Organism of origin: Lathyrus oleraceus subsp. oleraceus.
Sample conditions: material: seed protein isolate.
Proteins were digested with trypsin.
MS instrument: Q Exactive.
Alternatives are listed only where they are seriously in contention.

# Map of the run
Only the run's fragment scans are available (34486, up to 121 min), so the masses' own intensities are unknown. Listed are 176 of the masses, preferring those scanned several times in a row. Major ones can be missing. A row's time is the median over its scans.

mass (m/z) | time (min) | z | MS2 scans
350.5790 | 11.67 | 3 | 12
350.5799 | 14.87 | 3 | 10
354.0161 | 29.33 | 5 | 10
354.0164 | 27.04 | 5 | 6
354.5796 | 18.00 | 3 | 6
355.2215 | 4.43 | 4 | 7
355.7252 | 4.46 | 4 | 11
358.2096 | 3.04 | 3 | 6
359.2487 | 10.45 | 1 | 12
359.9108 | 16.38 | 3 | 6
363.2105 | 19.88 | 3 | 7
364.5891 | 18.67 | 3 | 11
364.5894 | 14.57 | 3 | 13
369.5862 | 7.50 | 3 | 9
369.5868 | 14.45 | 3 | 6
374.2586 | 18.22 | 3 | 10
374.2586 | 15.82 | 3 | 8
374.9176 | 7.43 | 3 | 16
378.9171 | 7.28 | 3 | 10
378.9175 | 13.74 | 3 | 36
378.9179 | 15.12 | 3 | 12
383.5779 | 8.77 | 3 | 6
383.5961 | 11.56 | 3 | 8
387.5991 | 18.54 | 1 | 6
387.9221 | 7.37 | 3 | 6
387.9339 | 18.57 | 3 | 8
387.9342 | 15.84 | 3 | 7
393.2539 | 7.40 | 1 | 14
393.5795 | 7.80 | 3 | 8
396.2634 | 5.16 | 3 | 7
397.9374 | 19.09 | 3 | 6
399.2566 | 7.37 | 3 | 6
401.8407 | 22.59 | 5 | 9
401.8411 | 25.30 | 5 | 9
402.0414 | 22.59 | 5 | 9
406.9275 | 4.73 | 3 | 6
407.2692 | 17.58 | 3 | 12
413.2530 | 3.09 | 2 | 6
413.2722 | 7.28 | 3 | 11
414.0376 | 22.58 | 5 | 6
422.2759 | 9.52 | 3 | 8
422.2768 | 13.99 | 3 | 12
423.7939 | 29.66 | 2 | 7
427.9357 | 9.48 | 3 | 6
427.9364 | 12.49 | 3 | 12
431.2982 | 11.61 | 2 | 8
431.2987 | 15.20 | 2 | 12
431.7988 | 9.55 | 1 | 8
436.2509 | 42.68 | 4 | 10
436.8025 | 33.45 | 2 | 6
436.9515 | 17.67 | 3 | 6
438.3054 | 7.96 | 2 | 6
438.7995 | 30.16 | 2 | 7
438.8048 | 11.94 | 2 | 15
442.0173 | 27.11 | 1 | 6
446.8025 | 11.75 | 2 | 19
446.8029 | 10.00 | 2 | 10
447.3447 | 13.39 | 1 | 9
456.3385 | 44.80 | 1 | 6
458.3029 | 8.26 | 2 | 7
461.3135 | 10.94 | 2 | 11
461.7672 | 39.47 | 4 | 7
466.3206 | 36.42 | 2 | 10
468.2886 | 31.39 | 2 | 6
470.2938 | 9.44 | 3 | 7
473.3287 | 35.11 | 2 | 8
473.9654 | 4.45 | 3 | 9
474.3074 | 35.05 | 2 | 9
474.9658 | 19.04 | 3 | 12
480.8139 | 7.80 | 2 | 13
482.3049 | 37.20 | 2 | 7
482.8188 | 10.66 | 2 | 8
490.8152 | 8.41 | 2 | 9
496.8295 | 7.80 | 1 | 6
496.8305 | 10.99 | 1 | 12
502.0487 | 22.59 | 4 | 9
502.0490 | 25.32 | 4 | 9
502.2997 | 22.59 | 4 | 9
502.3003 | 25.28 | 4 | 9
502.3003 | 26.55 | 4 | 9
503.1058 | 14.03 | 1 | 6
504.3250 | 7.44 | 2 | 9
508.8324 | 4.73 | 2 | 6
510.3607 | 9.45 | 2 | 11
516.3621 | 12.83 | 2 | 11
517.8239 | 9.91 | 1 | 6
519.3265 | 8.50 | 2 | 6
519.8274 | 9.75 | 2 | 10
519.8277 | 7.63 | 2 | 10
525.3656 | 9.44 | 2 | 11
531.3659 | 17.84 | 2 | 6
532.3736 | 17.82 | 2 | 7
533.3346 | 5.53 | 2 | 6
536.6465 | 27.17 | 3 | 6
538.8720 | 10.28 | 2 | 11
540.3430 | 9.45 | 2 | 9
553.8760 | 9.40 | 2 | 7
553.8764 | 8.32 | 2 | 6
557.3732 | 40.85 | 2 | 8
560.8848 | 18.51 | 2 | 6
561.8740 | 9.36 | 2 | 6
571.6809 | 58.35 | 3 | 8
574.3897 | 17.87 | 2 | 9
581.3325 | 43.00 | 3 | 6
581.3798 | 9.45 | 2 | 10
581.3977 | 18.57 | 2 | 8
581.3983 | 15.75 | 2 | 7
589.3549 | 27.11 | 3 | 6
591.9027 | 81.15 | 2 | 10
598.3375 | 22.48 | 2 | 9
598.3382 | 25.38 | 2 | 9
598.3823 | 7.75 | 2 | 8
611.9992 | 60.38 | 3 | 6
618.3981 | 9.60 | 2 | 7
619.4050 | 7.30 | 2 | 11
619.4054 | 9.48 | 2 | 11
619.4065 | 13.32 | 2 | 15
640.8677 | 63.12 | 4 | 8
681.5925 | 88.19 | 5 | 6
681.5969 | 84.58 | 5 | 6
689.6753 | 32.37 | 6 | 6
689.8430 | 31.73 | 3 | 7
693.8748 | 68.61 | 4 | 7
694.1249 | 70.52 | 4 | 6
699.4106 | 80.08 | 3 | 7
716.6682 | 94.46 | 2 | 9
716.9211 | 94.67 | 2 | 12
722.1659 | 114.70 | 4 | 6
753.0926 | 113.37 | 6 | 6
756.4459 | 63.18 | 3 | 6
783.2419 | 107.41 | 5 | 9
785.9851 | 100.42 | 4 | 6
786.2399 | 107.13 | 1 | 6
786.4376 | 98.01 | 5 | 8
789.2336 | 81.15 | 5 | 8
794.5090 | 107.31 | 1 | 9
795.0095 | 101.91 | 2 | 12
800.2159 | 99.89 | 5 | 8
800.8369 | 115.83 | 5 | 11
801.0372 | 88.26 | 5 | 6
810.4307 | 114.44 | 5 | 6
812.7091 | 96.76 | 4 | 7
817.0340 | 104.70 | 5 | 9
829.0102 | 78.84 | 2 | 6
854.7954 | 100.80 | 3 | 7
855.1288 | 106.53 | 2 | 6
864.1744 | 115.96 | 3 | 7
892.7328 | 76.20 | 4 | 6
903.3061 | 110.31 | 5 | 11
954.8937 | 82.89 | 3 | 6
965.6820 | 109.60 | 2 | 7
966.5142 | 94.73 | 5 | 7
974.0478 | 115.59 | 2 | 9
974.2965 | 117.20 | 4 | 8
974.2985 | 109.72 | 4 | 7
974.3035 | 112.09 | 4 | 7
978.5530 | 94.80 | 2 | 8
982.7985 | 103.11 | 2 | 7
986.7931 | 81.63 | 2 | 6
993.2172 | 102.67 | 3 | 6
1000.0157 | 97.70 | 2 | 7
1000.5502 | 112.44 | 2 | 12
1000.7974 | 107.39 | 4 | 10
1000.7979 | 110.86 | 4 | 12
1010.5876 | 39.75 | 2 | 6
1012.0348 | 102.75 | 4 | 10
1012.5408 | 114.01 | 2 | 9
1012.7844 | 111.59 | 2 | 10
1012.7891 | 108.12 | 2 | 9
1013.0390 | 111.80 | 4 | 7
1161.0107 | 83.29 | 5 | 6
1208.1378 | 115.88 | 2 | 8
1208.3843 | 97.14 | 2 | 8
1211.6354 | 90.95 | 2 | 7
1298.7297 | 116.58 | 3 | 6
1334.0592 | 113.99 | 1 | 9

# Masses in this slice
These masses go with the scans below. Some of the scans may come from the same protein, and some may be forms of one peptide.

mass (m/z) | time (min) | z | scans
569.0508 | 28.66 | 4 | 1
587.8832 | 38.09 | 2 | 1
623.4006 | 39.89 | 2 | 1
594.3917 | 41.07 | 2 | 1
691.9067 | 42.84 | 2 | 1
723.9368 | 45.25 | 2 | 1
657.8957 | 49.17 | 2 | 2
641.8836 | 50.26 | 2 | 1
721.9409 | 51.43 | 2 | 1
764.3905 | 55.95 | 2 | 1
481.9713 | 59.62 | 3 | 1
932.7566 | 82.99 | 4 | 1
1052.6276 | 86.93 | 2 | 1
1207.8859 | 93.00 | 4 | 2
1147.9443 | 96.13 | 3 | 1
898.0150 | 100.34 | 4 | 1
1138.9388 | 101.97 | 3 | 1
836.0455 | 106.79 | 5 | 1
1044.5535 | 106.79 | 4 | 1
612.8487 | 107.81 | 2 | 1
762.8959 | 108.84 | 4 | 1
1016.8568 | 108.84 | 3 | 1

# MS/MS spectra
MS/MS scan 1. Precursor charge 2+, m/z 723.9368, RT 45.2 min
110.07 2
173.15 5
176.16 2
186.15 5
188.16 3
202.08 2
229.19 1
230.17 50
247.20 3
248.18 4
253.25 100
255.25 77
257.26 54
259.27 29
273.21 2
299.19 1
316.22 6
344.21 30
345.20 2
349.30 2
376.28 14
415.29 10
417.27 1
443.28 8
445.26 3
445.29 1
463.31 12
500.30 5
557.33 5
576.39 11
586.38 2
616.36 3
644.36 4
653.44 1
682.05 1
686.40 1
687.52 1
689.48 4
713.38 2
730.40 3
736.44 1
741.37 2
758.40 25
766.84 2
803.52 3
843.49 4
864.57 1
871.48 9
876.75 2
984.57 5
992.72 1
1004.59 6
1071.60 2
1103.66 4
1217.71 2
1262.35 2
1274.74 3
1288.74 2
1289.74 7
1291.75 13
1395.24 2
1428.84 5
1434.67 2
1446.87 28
Peak annotations:
- 376.28: y1
- 463.31: y2
- 576.39: y3
- 689.48: y4
- 803.52: y5
- 1004.59: y8
- 1103.66: y9
- 344.21: b1
- 443.28: b2
- 500.30: b3
- 557.33: b4
- 644.36: b5
- 758.40: b6
- 871.48: b7
- 984.57: b8
- 1071.60: b9
- 445.29: y2-H2O
- 741.37: b6-NH3
- 316.22: a1
- 415.29: a2
- 616.36: a5
- 730.40: a6
- 843.49: a7
- 1446.87: prec
- 202.08: internal-GGS
- 230.17: tag ion
Peptide candidates:
1) (tmt)-NVGGSNILSK(tmt) 0.99
Source protein: Phospholipase D (KIW84_058313, A0A9D4X3I6)

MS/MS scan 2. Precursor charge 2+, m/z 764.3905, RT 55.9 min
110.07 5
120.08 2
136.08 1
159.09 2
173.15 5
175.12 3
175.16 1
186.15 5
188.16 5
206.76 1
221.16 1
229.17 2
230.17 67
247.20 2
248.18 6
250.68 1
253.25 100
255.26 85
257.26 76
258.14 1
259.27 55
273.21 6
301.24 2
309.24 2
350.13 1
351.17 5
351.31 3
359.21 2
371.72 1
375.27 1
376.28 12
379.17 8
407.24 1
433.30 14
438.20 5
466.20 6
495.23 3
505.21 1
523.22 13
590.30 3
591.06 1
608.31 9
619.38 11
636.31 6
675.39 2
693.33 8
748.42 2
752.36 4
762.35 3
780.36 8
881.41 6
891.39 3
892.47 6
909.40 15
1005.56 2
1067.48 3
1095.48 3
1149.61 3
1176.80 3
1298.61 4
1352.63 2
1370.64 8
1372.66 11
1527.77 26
Peak annotations:
- 376.28: y1
- 433.30: y2
- 619.38: y3
- 748.42: y4
- 892.47: y6
- 1005.56: y7
- 1149.61: y9
- 379.17: b1
- 466.20: b2
- 523.22: b3
- 636.31: b4
- 693.33: b5
- 780.36: b6
- 909.40: b7
- 1095.48: b8
- 505.21: b3-H2O
- 762.35: b6-H2O
- 891.39: b7-H2O
- 351.17: a1
- 438.20: a2
- 495.23: a3
- 608.31: a4
- 752.36: a6
- 881.41: a7
- 1067.48: a8
- 1527.77: prec
- 258.14: internal-SGL
- 159.09: immonium W
- 230.17: tag ion
Peptide candidates:
1) [+229.1629]-C[+45.9877]SGLGSEWGK[+229.1629] 0.90
Source protein: Succinate dehydrogenase subunit 5, mitochondrial (KIW84_060315, A0A9D5A0T2)

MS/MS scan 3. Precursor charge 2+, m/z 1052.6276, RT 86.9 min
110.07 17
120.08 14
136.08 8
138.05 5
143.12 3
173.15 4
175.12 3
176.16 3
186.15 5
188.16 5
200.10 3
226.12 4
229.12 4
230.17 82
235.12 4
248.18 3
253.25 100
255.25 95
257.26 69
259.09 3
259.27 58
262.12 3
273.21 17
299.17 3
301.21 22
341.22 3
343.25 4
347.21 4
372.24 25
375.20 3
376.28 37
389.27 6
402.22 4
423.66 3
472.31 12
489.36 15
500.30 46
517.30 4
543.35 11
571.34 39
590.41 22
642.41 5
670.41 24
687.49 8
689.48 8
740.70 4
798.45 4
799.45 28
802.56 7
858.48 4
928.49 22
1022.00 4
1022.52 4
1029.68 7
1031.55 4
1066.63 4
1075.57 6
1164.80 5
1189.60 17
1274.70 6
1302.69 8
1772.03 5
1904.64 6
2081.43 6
Peak annotations:
- 376.28: y1
- 489.36: y2
- 590.41: y3
- 689.48: y4
- 802.56: y5
- 1029.68: y8
- 301.21: b1
- 372.24: b2
- 500.30: b3
- 571.34: b4
- 670.41: b5
- 799.45: b6
- 928.49: b7
- 1075.57: b8
- 1189.60: b10
- 1302.69: b11
- 273.21: a1
- 472.31: a3
- 543.35: a4
- 642.41: a5
- 1274.70: a11
- 262.12: internal-FGG
- 299.17: internal-QAV
- 341.22: internal-GGIL
- 375.20: internal-FGGI
- 120.08: immonium F
- 230.17: tag ion
Peptide candidates:
1) (tmt)-AAQAVEEFGGILVTLK(tmt) 0.99
Source protein: Succinate dehydrogenase subunit 5, mitochondrial (KIW84_060315, A0A9D5A0T2)

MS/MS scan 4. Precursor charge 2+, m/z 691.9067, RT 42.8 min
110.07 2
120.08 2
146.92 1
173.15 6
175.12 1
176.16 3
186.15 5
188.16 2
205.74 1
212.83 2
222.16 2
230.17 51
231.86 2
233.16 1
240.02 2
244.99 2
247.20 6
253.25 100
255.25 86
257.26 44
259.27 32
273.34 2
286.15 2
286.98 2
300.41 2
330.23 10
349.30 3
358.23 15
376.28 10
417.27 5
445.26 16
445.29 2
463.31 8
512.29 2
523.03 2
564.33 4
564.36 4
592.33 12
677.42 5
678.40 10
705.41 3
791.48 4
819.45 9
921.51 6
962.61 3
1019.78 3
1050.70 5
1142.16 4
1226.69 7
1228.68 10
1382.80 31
Peak annotations:
- 376.28: y1
- 463.31: y2
- 564.36: y3
- 678.40: y4
- 791.48: y5
- 358.23: b1
- 445.26: b2
- 592.33: b3
- 705.41: b4
- 819.45: b5
- 445.29: y2-H2O
- 330.23: a1
- 417.27: a2
- 564.33: a3
- 677.42: a4
- 1382.80: prec
- 120.08: immonium F
- 230.17: tag ion
Peptide candidates:
1) (tmt)-QSFLNTSK(tmt) 0.99
Source protein: Variant 2, Ras- protein RABH1e (KIW84_071464, A0A9D4VIC2)

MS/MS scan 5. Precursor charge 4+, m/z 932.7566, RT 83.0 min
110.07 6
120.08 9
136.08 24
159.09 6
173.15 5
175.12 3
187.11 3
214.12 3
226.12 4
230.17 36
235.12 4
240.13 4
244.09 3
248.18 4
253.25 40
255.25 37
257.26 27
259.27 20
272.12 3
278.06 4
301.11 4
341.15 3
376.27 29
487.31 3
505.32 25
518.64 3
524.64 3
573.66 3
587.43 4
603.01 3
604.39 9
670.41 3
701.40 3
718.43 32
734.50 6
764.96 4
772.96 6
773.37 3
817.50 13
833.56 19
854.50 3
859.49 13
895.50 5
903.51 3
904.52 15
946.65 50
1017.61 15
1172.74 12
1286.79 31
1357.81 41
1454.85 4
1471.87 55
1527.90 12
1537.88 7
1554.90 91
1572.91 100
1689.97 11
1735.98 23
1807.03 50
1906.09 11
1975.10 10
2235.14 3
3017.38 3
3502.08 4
Peak annotations:
- 376.27: y1
- 505.32: y2
- 604.39: y3
- 718.43: y4
- 817.50: y5
- 904.52: y6
- 1017.61: y7
- 587.43: b1
- 734.50: b2
- 833.56: b3
- 946.65: b4
- 1172.74: b6
- 1286.79: b7
- 1357.81: b8
- 1471.87: b9
- 1572.91: b10
- 1735.98: b11
- 1906.09: b13
- 487.31: y2-H2O
- 701.40: y4-NH3
- 670.41: b8-H2O^2
- 1454.85: b9-NH3
- 1554.90: b10-H2O
- 859.49: b11-H2O^2
- 895.50: b12-NH3^2
- 1975.10: b14-H2O
- 187.11: internal-VS
- 214.12: internal-VN
- 244.09: internal-EN
- 272.12: internal-DGV
- 278.06: internal-C[+45.9877]Q
- 301.11: internal-QDG
- 341.15: internal-PEN
- 120.08: immonium F
- 136.08: immonium Y
- 230.17: tag ion
Peptide candidates:
1) [+229.1629]-K[+229.1629]FVLPENANTYAVSAVC[+45.9877]QDGVLSVNVEK[+229.1629] 0.40

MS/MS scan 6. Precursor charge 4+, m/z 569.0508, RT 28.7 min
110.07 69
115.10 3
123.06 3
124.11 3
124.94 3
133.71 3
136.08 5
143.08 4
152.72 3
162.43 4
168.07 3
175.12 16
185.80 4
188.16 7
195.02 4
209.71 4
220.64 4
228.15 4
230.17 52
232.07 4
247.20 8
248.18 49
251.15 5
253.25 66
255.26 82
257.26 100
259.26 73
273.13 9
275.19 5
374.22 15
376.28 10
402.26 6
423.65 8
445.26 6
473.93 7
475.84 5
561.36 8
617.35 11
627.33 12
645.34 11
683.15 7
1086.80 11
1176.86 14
Peak annotations: no assignments
Peptide candidates: not identified

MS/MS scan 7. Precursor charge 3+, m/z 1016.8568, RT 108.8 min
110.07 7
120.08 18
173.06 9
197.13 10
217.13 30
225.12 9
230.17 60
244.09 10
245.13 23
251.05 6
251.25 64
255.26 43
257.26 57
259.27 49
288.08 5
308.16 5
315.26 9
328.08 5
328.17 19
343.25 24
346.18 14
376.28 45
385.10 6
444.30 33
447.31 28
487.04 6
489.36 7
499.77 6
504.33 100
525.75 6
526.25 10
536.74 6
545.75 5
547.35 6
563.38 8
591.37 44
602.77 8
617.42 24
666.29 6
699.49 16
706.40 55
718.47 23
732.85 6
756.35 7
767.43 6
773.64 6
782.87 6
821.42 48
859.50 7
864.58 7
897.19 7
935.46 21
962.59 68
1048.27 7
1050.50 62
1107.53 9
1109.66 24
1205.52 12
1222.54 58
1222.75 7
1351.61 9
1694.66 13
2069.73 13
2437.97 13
Peak annotations:
- 376.28: y1
- 447.31: y2
- 504.33: y3
- 617.42: y4
- 718.47: y5
- 962.59: y7
- 1109.66: y8
- 1222.75: y9
- 343.25: b1
- 444.30: b2
- 591.37: b3
- 706.40: b4
- 821.42: b5
- 935.46: b6
- 1050.50: b7
- 1222.54: b9
- 1205.52: b9-NH3
- 315.26: a1
- 563.38: a3
- 173.06: internal-DG
- 217.13: internal-FP-CO
- 244.09: internal-DQ
- 245.13: internal-FP
- 251.05: internal-TC[+45.9877]
- 288.08: internal-DGD
- 328.17: internal-PFT-H2O
- 346.18: internal-PFT
- 120.08: immonium F
- 230.17: tag ion
Peptide candidates:
1) [+229.1629]-LTFDDNDGDQLTC[+45.9877]IIFPFTIGAK[+229.1629] 0.90
Source protein: MD-2-related lipid-recognition domain-containing protein (KIW84_020799, A0A9D4Y7C8)

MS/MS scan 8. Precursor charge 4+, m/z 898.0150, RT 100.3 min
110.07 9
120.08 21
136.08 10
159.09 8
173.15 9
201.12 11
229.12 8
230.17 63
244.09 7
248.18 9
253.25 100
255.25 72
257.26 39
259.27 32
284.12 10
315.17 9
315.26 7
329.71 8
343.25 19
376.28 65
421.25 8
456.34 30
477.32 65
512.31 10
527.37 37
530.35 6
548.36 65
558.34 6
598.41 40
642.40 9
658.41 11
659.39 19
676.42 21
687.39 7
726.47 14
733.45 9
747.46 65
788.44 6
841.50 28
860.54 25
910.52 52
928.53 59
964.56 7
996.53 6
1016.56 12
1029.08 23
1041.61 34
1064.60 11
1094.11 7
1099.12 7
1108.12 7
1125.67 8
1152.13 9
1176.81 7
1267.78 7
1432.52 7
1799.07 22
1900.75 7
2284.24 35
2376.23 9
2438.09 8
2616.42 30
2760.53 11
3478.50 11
Peak annotations:
- 376.28: y1
- 477.32: y2
- 548.36: y3
- 676.42: y4
- 747.46: y5
- 860.54: y6
- 343.25: b1
- 456.34: b2
- 527.37: b3
- 598.41: b4
- 726.47: b5
- 841.50: b6
- 928.53: b7
- 1041.61: b8
- 1799.07: b13
- 964.56: b14^2
- 1029.08: b15^2
- 1064.60: b16^2
- 1108.12: b17^2
- 2616.42: b21
- 530.35: y3-H2O
- 658.41: y4-H2O
- 659.39: y4-NH3
- 329.71: y4-H2O^2
- 910.52: b7-H2O
- 1099.12: b17-H2O^2
- 2284.24: b18-H2O
- 315.26: a1
- 201.12: internal-SL
- 229.12: internal-VE
- 244.09: internal-QD
- 315.17: internal-LSN
- 558.34: internal-AK(tmt)E
- 687.39: internal-AK(tmt)EE
- 230.17: tag ion
Peptide candidates:
1) (tmt)-LIAAQDSLVETAK(tmt)EEASSLSNIIAQATK(tmt) 0.99
Source protein: Adaptor AP-1 19 kDa protein (KIW84_020033, A0A9D5B802)

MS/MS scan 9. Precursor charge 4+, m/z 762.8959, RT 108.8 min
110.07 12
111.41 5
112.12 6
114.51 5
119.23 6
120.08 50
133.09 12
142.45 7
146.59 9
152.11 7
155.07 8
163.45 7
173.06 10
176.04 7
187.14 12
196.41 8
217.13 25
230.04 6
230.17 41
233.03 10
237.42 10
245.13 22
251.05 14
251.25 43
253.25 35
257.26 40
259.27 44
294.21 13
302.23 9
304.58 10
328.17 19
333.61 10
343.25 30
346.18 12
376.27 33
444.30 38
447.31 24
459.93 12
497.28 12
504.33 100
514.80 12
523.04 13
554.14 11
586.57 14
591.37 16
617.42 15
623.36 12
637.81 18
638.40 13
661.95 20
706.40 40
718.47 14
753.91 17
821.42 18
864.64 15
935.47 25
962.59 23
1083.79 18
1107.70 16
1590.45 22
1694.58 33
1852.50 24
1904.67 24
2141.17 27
Same neutral mass as scan 7, in a different charge state and at about the same time. Shared peaks include scan 7's b5, b6, y1, y2, y3, y4, y5 and y7.
Peak annotations:
- 376.27: y1
- 447.31: y2
- 504.33: y3
- 617.42: y4
- 718.47: y5
- 962.59: y7
- 343.25: b1
- 444.30: b2
- 591.37: b3
- 706.40: b4
- 821.42: b5
- 935.47: b6
- 328.17: internal-PFT-H2O
- 346.18: internal-PFT
- 120.08: immonium F
- 230.17: tag ion
Peptide candidates:
1) [+229.1629]-LTFDDNDGDQLTC[+45.9877]IIFPFTIGAK[+229.1629] 0.90
Source protein: MD-2-related lipid-recognition domain-containing protein (KIW84_020799, A0A9D4Y7C8)

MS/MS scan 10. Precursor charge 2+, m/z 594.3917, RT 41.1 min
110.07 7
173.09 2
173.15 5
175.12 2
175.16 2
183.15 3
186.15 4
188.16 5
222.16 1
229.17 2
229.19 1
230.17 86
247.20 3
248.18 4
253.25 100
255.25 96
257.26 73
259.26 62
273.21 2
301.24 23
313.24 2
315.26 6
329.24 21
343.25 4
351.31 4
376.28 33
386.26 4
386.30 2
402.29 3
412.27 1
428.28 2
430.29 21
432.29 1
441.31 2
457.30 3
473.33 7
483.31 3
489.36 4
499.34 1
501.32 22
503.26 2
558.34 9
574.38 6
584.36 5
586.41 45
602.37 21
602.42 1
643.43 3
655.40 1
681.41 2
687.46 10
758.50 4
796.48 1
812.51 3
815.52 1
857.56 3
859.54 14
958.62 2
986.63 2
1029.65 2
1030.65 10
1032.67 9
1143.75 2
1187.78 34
Peak annotations:
- 376.28: y1
- 489.36: y2
- 586.41: y3
- 687.46: y4
- 758.50: y5
- 859.54: y6
- 329.24: b1
- 430.29: b2
- 501.32: b3
- 602.37: b4
- 812.51: b6
- 412.27: b2-H2O
- 483.31: b3-H2O
- 584.36: b4-H2O
- 681.41: b5-H2O
- 301.24: a1
- 402.29: a2
- 473.33: a3
- 574.38: a4
- 1187.78: prec
- 230.17: tag ion
Peptide candidates:
1) (tmt)-VTATPIK(tmt) 0.99
Source protein: NAP1- protein 2 (KIW84_055491, A0A9D5AJU2)

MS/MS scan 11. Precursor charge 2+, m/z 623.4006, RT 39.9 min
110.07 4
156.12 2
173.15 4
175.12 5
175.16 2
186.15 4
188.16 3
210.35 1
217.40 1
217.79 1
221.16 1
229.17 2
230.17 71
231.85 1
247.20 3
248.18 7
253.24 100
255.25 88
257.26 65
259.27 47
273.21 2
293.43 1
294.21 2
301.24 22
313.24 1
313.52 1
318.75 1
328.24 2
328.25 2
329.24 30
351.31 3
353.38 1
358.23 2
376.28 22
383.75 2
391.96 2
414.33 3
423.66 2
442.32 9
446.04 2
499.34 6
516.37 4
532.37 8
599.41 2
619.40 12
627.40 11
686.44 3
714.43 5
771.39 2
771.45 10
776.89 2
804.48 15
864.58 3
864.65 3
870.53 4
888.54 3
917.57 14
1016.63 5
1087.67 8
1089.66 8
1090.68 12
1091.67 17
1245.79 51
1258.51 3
Peak annotations:
- 376.28: y1
- 532.37: y3
- 619.40: y4
- 804.48: y6
- 917.57: y7
- 329.24: b1
- 442.32: b2
- 499.34: b3
- 627.40: b4
- 714.43: b5
- 771.45: b6
- 870.53: b7
- 301.24: a1
- 414.33: a2
- 599.41: a4
- 686.44: a5
- 1245.79: prec
- 230.17: tag ion
Peptide candidates:
1) (tmt)-VLGQSGVK(tmt) 0.99
Source protein: EF-hand domain-containing protein (KIW84_058341, A0A9D5AP87)

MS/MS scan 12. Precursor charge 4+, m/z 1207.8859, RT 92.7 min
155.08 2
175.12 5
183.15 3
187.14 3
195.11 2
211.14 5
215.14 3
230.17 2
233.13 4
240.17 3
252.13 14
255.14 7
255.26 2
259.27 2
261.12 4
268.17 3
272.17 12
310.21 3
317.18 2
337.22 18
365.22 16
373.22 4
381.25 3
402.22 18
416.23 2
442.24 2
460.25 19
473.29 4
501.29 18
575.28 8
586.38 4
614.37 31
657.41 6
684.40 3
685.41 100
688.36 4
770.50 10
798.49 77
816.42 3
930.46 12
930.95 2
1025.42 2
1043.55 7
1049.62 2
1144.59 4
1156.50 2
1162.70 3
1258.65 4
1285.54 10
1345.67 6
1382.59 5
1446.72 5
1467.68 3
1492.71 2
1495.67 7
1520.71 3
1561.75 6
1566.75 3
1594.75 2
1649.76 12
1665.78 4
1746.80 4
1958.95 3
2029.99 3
Peak annotations: no assignments
Peptide candidates: unidentified

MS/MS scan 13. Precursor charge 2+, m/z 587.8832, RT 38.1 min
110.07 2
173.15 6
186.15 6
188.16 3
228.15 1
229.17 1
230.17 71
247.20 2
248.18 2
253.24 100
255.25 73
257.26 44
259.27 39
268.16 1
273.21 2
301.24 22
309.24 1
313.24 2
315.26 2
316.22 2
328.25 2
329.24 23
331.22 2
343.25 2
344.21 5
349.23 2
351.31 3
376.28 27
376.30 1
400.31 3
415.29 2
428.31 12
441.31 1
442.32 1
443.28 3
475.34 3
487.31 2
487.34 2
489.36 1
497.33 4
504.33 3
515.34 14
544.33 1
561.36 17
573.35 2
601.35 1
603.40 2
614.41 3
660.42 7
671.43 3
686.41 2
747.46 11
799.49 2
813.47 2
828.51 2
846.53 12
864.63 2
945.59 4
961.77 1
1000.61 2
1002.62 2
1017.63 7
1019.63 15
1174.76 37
Peak annotations:
- 376.28: y1
- 504.33: y2
- 561.36: y3
- 660.42: y4
- 747.46: y5
- 846.53: y6
- 329.24: b1
- 428.31: b2
- 515.34: b3
- 614.41: b4
- 671.43: b5
- 799.49: b6
- 487.31: y2-NH3
- 544.33: y3-NH3
- 828.51: y6-H2O
- 497.33: b3-H2O
- 301.24: a1
- 400.31: a2
- 487.34: a3
- 1174.76: prec
- 230.17: tag ion
Peptide candidates:
1) (tmt)-VVSVGQK(tmt) 0.95
Source protein: Alanine--tRNA ligase (KIW84_074006, A0A9D4VSK7)

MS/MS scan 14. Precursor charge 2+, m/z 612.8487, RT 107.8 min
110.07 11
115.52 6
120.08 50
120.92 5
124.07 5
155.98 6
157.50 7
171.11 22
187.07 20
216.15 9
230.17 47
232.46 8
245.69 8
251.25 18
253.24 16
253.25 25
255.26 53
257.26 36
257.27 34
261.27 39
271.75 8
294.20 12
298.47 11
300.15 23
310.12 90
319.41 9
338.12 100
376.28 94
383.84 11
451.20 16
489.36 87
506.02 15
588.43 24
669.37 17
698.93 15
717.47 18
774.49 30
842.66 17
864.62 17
Peak annotations: no assignments
Peptide candidates: unassigned

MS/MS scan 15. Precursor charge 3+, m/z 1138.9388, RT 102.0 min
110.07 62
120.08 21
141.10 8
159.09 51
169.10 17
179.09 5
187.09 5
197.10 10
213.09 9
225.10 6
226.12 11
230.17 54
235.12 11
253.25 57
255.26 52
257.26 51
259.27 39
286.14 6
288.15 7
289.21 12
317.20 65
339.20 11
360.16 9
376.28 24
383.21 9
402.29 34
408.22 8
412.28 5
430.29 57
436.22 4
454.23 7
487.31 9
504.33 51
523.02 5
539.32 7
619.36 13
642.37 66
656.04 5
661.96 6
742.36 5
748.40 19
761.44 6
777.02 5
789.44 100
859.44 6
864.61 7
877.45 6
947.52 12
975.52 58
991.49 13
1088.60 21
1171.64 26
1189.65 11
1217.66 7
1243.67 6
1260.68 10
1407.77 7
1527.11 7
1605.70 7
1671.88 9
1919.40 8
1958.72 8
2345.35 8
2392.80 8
Peak annotations:
- 376.28: y1
- 504.33: y2
- 619.36: y3
- 748.40: y4
- 877.45: y5
- 991.49: y6
- 1217.66: y8
- 317.20: b1
- 430.29: b2
- 642.37: b4
- 789.44: b5
- 975.52: b6
- 1088.60: b7
- 1189.65: b8
- 1260.68: b9
- 487.31: y2-NH3
- 859.44: y5-H2O
- 412.28: b2-H2O
- 1171.64: b8-H2O
- 289.21: a1
- 402.29: a2
- 761.44: a5
- 947.52: a6
- 141.10: internal-PA-CO
- 169.10: internal-PA
- 197.10: internal-SH-CO
- 213.09: internal-PD
- 225.10: internal-SH
- 235.12: internal-HP
- 286.14: internal-LGD
- 339.20: internal-PALG
- 360.16: internal-PDF
- 454.23: internal-PALGD
- 110.07: immonium H
- 120.08: immonium F
- 159.09: immonium W
- 230.17: tag ion
Peptide candidates:
1) (tmt)-SIPDFWLTAFLSHPALGDLLNEEDQK(tmt) 0.99
Source protein: NAP1- protein 2 (KIW84_055491, A0A9D5AJU2)

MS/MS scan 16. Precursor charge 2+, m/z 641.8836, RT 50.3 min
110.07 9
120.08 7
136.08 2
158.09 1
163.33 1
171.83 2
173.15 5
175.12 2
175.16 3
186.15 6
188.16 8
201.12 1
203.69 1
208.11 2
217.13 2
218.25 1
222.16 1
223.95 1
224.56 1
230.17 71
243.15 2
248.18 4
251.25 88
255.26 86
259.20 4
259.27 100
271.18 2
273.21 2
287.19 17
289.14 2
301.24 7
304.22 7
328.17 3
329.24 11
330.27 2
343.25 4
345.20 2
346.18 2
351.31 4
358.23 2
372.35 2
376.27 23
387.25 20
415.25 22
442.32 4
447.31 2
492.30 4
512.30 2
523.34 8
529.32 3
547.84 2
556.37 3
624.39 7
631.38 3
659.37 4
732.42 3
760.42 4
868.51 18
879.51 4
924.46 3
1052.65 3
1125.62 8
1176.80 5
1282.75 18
Peak annotations:
- 376.27: y1
- 523.34: y2
- 624.39: y3
- 868.51: y5
- 287.19: b1
- 415.25: b2
- 512.30: b3
- 659.37: b4
- 760.42: b5
- 259.20: a1
- 387.25: a2
- 631.38: a4
- 732.42: a5
- 1282.75: prec
- 328.17: internal-PFT-H2O
- 346.18: internal-PFT
- 120.08: immonium F
- 230.17: tag ion
Peptide candidates:
1) (tmt)-GQPFTFK(tmt) 0.99
Source protein: MD-2-related lipid-recognition domain-containing protein (KIW84_020799, A0A9D4Y7C8)

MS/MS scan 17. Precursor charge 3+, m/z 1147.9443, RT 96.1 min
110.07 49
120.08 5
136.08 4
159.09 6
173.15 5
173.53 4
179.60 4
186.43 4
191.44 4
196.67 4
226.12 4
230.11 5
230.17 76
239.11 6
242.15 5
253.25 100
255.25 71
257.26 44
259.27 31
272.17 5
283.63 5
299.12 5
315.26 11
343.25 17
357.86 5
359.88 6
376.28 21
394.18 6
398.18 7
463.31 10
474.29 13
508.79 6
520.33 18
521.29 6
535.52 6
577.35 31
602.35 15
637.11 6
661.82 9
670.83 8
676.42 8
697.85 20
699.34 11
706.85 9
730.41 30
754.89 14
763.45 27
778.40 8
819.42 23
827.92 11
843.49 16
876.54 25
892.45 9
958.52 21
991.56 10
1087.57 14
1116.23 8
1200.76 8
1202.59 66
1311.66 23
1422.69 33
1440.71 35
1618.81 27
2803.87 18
Peak annotations:
- 376.28: y1
- 463.31: y2
- 520.33: y3
- 577.35: y4
- 676.42: y5
- 763.45: y6
- 876.54: y7
- 991.56: y8
- 343.25: b1
- 474.29: b2
- 602.35: b3
- 730.41: b4
- 843.49: b5
- 958.52: b6
- 1087.57: b7
- 1202.59: b8
- 1440.71: b10
- 827.92: b12^2
- 661.82: b9-NH3^2
- 1422.69: b10-H2O
- 315.26: a1
- 230.11: internal-TQ
- 239.11: internal-HT
- 242.15: internal-QI
- 110.07: immonium H
- 159.09: immonium W
- 230.17: tag ion
Peptide candidates:
1) (tmt)-IMQQIDEDHTLTQLANAWLDLSVGGSK(tmt) 0.99
Source protein: Coatomer subunit epsilon (KIW84_014512, A0A9D5BNB9)

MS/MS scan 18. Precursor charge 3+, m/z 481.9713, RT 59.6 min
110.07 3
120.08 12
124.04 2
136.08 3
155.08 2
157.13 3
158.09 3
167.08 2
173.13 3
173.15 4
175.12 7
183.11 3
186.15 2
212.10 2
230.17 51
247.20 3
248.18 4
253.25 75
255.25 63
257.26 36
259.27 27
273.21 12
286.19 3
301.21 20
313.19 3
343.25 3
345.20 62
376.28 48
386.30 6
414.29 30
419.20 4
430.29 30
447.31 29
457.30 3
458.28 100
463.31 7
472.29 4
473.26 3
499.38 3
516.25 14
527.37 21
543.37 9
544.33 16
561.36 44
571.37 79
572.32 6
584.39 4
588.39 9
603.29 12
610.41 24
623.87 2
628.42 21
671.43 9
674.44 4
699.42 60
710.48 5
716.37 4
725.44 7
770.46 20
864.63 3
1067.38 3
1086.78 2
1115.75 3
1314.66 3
Peak annotations:
- 376.28: y1
- 447.31: y2
- 561.36: y3
- 674.44: y4
- 345.20: b1
- 458.28: b2
- 571.37: b3
- 699.42: b4
- 770.46: b5
- 544.33: y3-NH3
- 430.29: a2
- 543.37: a3
- 671.43: a4
- 313.19: internal-IQA
- 230.17: tag ion
Peptide candidates:
1) (tmt)-DIIQALNAK(tmt) 0.99
Source protein: Phospholipase D (KIW84_058313, A0A9D4X3I6)

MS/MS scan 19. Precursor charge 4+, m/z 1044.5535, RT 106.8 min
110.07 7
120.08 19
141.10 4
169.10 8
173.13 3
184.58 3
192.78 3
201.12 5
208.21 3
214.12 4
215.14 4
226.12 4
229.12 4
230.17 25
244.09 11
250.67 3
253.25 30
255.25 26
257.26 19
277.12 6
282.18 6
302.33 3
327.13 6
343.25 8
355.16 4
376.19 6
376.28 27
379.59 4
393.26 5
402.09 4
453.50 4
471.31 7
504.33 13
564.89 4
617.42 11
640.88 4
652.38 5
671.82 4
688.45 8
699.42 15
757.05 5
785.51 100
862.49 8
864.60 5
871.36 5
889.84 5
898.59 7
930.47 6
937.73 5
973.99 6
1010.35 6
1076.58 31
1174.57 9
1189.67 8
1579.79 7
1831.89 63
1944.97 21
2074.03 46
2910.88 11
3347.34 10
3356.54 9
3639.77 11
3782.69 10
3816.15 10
Peak annotations:
- 376.28: y1
- 504.33: y2
- 617.42: y3
- 688.45: y4
- 785.51: y5
- 393.26: y5^2
- 898.59: y6
- 343.25: b1
- 471.31: b2
- 699.42: b4
- 862.49: b5
- 1076.58: b7
- 1189.67: b8
- 1831.89: b13
- 1944.97: b14
- 2074.03: b15
- 1174.57: b18-NH3^2
- 141.10: internal-PA-CO
- 169.10: internal-PA
- 173.13: internal-SL-CO
- 201.12: internal-SL
- 214.12: internal-VN
- 215.14: internal-TI
- 229.12: internal-LD
- 244.09: internal-DQ
- 277.12: internal-EF
- 282.18: internal-IPA
- 402.09: internal-C[+45.9877]HD
- 110.07: immonium H
- 120.08: immonium F
- 230.17: tag ion
Peptide candidates:
1) [+229.1629]-LQLDYVDILQC[+45.9877]HDIEFGSLDQIVNETIPALQK[+229.1629] 0.90
Source protein: NADP-dependent oxidoreductase domain-containing protein (KIW84_072694, A0A9D4ZWC9)

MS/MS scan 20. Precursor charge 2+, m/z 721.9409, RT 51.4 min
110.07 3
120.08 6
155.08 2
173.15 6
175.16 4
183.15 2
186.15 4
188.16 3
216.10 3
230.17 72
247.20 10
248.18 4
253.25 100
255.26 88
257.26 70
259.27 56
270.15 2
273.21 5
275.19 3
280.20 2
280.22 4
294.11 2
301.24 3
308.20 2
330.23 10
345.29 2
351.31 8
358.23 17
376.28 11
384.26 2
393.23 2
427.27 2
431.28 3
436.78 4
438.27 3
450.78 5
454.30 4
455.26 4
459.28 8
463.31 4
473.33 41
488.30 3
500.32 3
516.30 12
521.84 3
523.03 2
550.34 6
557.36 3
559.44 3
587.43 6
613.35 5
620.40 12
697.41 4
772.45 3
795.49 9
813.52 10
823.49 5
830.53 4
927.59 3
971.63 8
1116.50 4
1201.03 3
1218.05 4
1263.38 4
Peak annotations:
- 376.28: y1
- 473.33: y2
- 620.40: y3
- 830.53: y5
- 927.59: y6
- 358.23: b1
- 459.28: b2
- 516.30: b3
- 613.35: b4
- 823.49: b6
- 330.23: a1
- 431.28: a2
- 488.30: a3
- 795.49: a6
- 308.20: internal-PPI
- 455.26: internal-PPIF
- 120.08: immonium F
- 230.17: tag ion
Peptide candidates:
1) (tmt)-QTGPPIFPK(tmt) 0.99
Source protein: soluble epoxide hydrolase (KIW84_030585, A0A9D5AWE8)

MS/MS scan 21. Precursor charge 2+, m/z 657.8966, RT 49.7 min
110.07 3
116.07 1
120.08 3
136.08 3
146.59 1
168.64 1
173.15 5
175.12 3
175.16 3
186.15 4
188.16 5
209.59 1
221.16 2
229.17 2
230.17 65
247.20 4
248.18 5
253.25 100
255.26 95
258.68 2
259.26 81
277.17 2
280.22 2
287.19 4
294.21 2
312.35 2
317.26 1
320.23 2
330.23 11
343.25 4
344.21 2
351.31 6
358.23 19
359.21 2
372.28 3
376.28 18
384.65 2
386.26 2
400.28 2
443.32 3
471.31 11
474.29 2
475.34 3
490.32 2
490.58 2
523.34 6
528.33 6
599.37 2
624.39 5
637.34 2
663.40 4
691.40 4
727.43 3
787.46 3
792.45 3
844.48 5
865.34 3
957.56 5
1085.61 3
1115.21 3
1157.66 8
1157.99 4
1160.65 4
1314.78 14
Peak annotations:
- 376.28: y1
- 523.34: y2
- 624.39: y3
- 787.46: y4
- 844.48: y5
- 957.56: y6
- 358.23: b1
- 471.31: b2
- 528.33: b3
- 691.40: b4
- 792.45: b5
- 330.23: a1
- 443.32: a2
- 663.40: a4
- 1314.78: prec
- 120.08: immonium F
- 136.08: immonium Y
- 230.17: tag ion
Peptide candidates:
1) (tmt)-QLGYTFK(tmt) 0.99
Source protein: RNase III domain-containing protein (KIW84_041806, A0A9D5APT4)

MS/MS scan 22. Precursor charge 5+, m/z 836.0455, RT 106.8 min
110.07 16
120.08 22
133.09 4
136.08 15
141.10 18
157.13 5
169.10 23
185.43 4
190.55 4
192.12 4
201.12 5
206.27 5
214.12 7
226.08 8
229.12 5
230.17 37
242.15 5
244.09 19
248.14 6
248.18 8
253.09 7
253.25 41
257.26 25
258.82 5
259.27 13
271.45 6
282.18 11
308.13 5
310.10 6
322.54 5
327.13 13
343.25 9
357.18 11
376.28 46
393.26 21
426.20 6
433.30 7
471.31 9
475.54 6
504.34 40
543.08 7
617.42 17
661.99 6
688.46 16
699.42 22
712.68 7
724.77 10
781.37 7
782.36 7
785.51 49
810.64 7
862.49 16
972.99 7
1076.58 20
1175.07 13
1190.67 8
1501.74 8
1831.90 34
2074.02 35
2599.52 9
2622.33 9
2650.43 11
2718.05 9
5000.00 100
Peak annotations:
- 376.28: y1
- 504.34: y2
- 617.42: y3
- 688.46: y4
- 785.51: y5
- 393.26: y5^2
- 343.25: b1
- 471.31: b2
- 699.42: b4
- 862.49: b5
- 1076.58: b7
- 1831.90: b13
- 972.99: b14^2
- 2074.02: b15
- 141.10: internal-PA-CO
- 169.10: internal-PA
- 201.12: internal-SL
- 214.12: internal-VN
- 229.12: internal-LD
- 242.15: internal-QL
- 244.09: internal-DQ
- 253.09: internal-HD
- 282.18: internal-IPA
- 357.18: internal-QLD
- 110.07: immonium H
- 120.08: immonium F
- 136.08: immonium Y
- 230.17: tag ion
Peptide candidates:
1) [+229.1629]-LQLDYVDILQC[+45.9877]HDIEFGSLDQIVNETIPALQK[+229.1629] isolated at M+1 0.85
Source protein: NADP-dependent oxidoreductase domain-containing protein (KIW84_072694, A0A9D4ZWC9)

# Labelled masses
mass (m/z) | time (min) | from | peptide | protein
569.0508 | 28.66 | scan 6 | unknown | -
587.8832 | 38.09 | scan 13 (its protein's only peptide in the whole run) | (tmt)-VVSVGQK(tmt) | Alanine--tRNA ligase (A0A9D4VSK7) (rests on one peptide)
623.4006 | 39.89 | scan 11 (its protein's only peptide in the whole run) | (tmt)-VLGQSGVK(tmt) | EF-hand domain-containing protein (A0A9D5AP87) (rests on one peptide)
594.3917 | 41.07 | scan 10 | (tmt)-VTATPIK(tmt) | NAP1- protein 2 (A0A9D5AJU2)
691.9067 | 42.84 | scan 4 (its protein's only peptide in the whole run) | (tmt)-QSFLNTSK(tmt) | Variant 2, Ras- protein RABH1e (A0A9D4VIC2) (rests on one peptide)
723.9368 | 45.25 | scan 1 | (tmt)-NVGGSNILSK(tmt) | Phospholipase D (A0A9D4X3I6)
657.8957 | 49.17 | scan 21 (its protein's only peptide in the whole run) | (tmt)-QLGYTFK(tmt) | RNase III domain-containing protein (A0A9D5APT4) (rests on one peptide)
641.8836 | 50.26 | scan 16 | (tmt)-GQPFTFK(tmt) | MD-2-related lipid-recognition domain-containing protein (A0A9D4Y7C8)
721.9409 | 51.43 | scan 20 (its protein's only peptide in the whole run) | (tmt)-QTGPPIFPK(tmt) | soluble epoxide hydrolase (A0A9D5AWE8) (rests on one peptide)
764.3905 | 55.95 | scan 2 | [+229.1629]-C[+45.9877]SGLGSEWGK[+229.1629] | Succinate dehydrogenase subunit 5, mitochondrial (A0A9D5A0T2)
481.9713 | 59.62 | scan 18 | (tmt)-DIIQALNAK(tmt) | Phospholipase D (A0A9D4X3I6)
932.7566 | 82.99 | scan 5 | [+229.1629]-K[+229.1629]FVLPENANTYAVSAVC[+45.9877]QDGVLSVNVEK[+229.1629] (only a guess) | -
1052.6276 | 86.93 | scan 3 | (tmt)-AAQAVEEFGGILVTLK(tmt) | Succinate dehydrogenase subunit 5, mitochondrial (A0A9D5A0T2)
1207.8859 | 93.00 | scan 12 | unknown | -
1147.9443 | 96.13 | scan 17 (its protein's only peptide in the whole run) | (tmt)-IMQQIDEDHTLTQLANAWLDLSVGGSK(tmt) | Coatomer subunit epsilon (A0A9D5BNB9) (rests on one peptide)
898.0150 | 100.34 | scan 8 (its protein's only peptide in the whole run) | (tmt)-LIAAQDSLVETAK(tmt)EEASSLSNIIAQATK(tmt) | Adaptor AP-1 19 kDa protein (A0A9D5B802) (rests on one peptide)
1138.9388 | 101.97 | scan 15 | (tmt)-SIPDFWLTAFLSHPALGDLLNEEDQK(tmt) | NAP1- protein 2 (A0A9D5AJU2)
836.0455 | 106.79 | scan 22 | [+229.1629]-LQLDYVDILQC[+45.9877]HDIEFGSLDQIVNETIPALQK[+229.1629] isolated at M+1 | NADP-dependent oxidoreductase domain-containing protein (A0A9D4ZWC9)
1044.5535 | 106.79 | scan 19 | [+229.1629]-LQLDYVDILQC[+45.9877]HDIEFGSLDQIVNETIPALQK[+229.1629] | NADP-dependent oxidoreductase domain-containing protein (A0A9D4ZWC9)
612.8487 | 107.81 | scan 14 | unknown | -
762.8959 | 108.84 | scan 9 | [+229.1629]-LTFDDNDGDQLTC[+45.9877]IIFPFTIGAK[+229.1629] | MD-2-related lipid-recognition domain-containing protein (A0A9D4Y7C8)
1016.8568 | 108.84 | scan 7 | [+229.1629]-LTFDDNDGDQLTC[+45.9877]IIFPFTIGAK[+229.1629] | MD-2-related lipid-recognition domain-containing protein (A0A9D4Y7C8)

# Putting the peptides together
- Scans 1 and 18: 2 peptides of Phospholipase D (KIW84_058313, A0A9D4X3I6). These scans cover residues 22-31 and 600-608 of its 812 residues.
- Scans 2 and 3: 2 peptides of Succinate dehydrogenase subunit 5, mitochondrial (KIW84_060315, A0A9D5A0T2). These scans cover residues 131-146 and 211-220 of its 285 residues.
- Scans 7, 9 and 16: 2 peptides of MD-2-related lipid-recognition domain-containing protein (KIW84_020799, A0A9D4Y7C8). These scans cover residues 60-66 and 134-156 of its 162 residues.
- Scans 10 and 15: 2 peptides of NAP1- protein 2 (KIW84_055491, A0A9D5AJU2). These scans cover residues 74-99 and 150-156 of its 260 residues.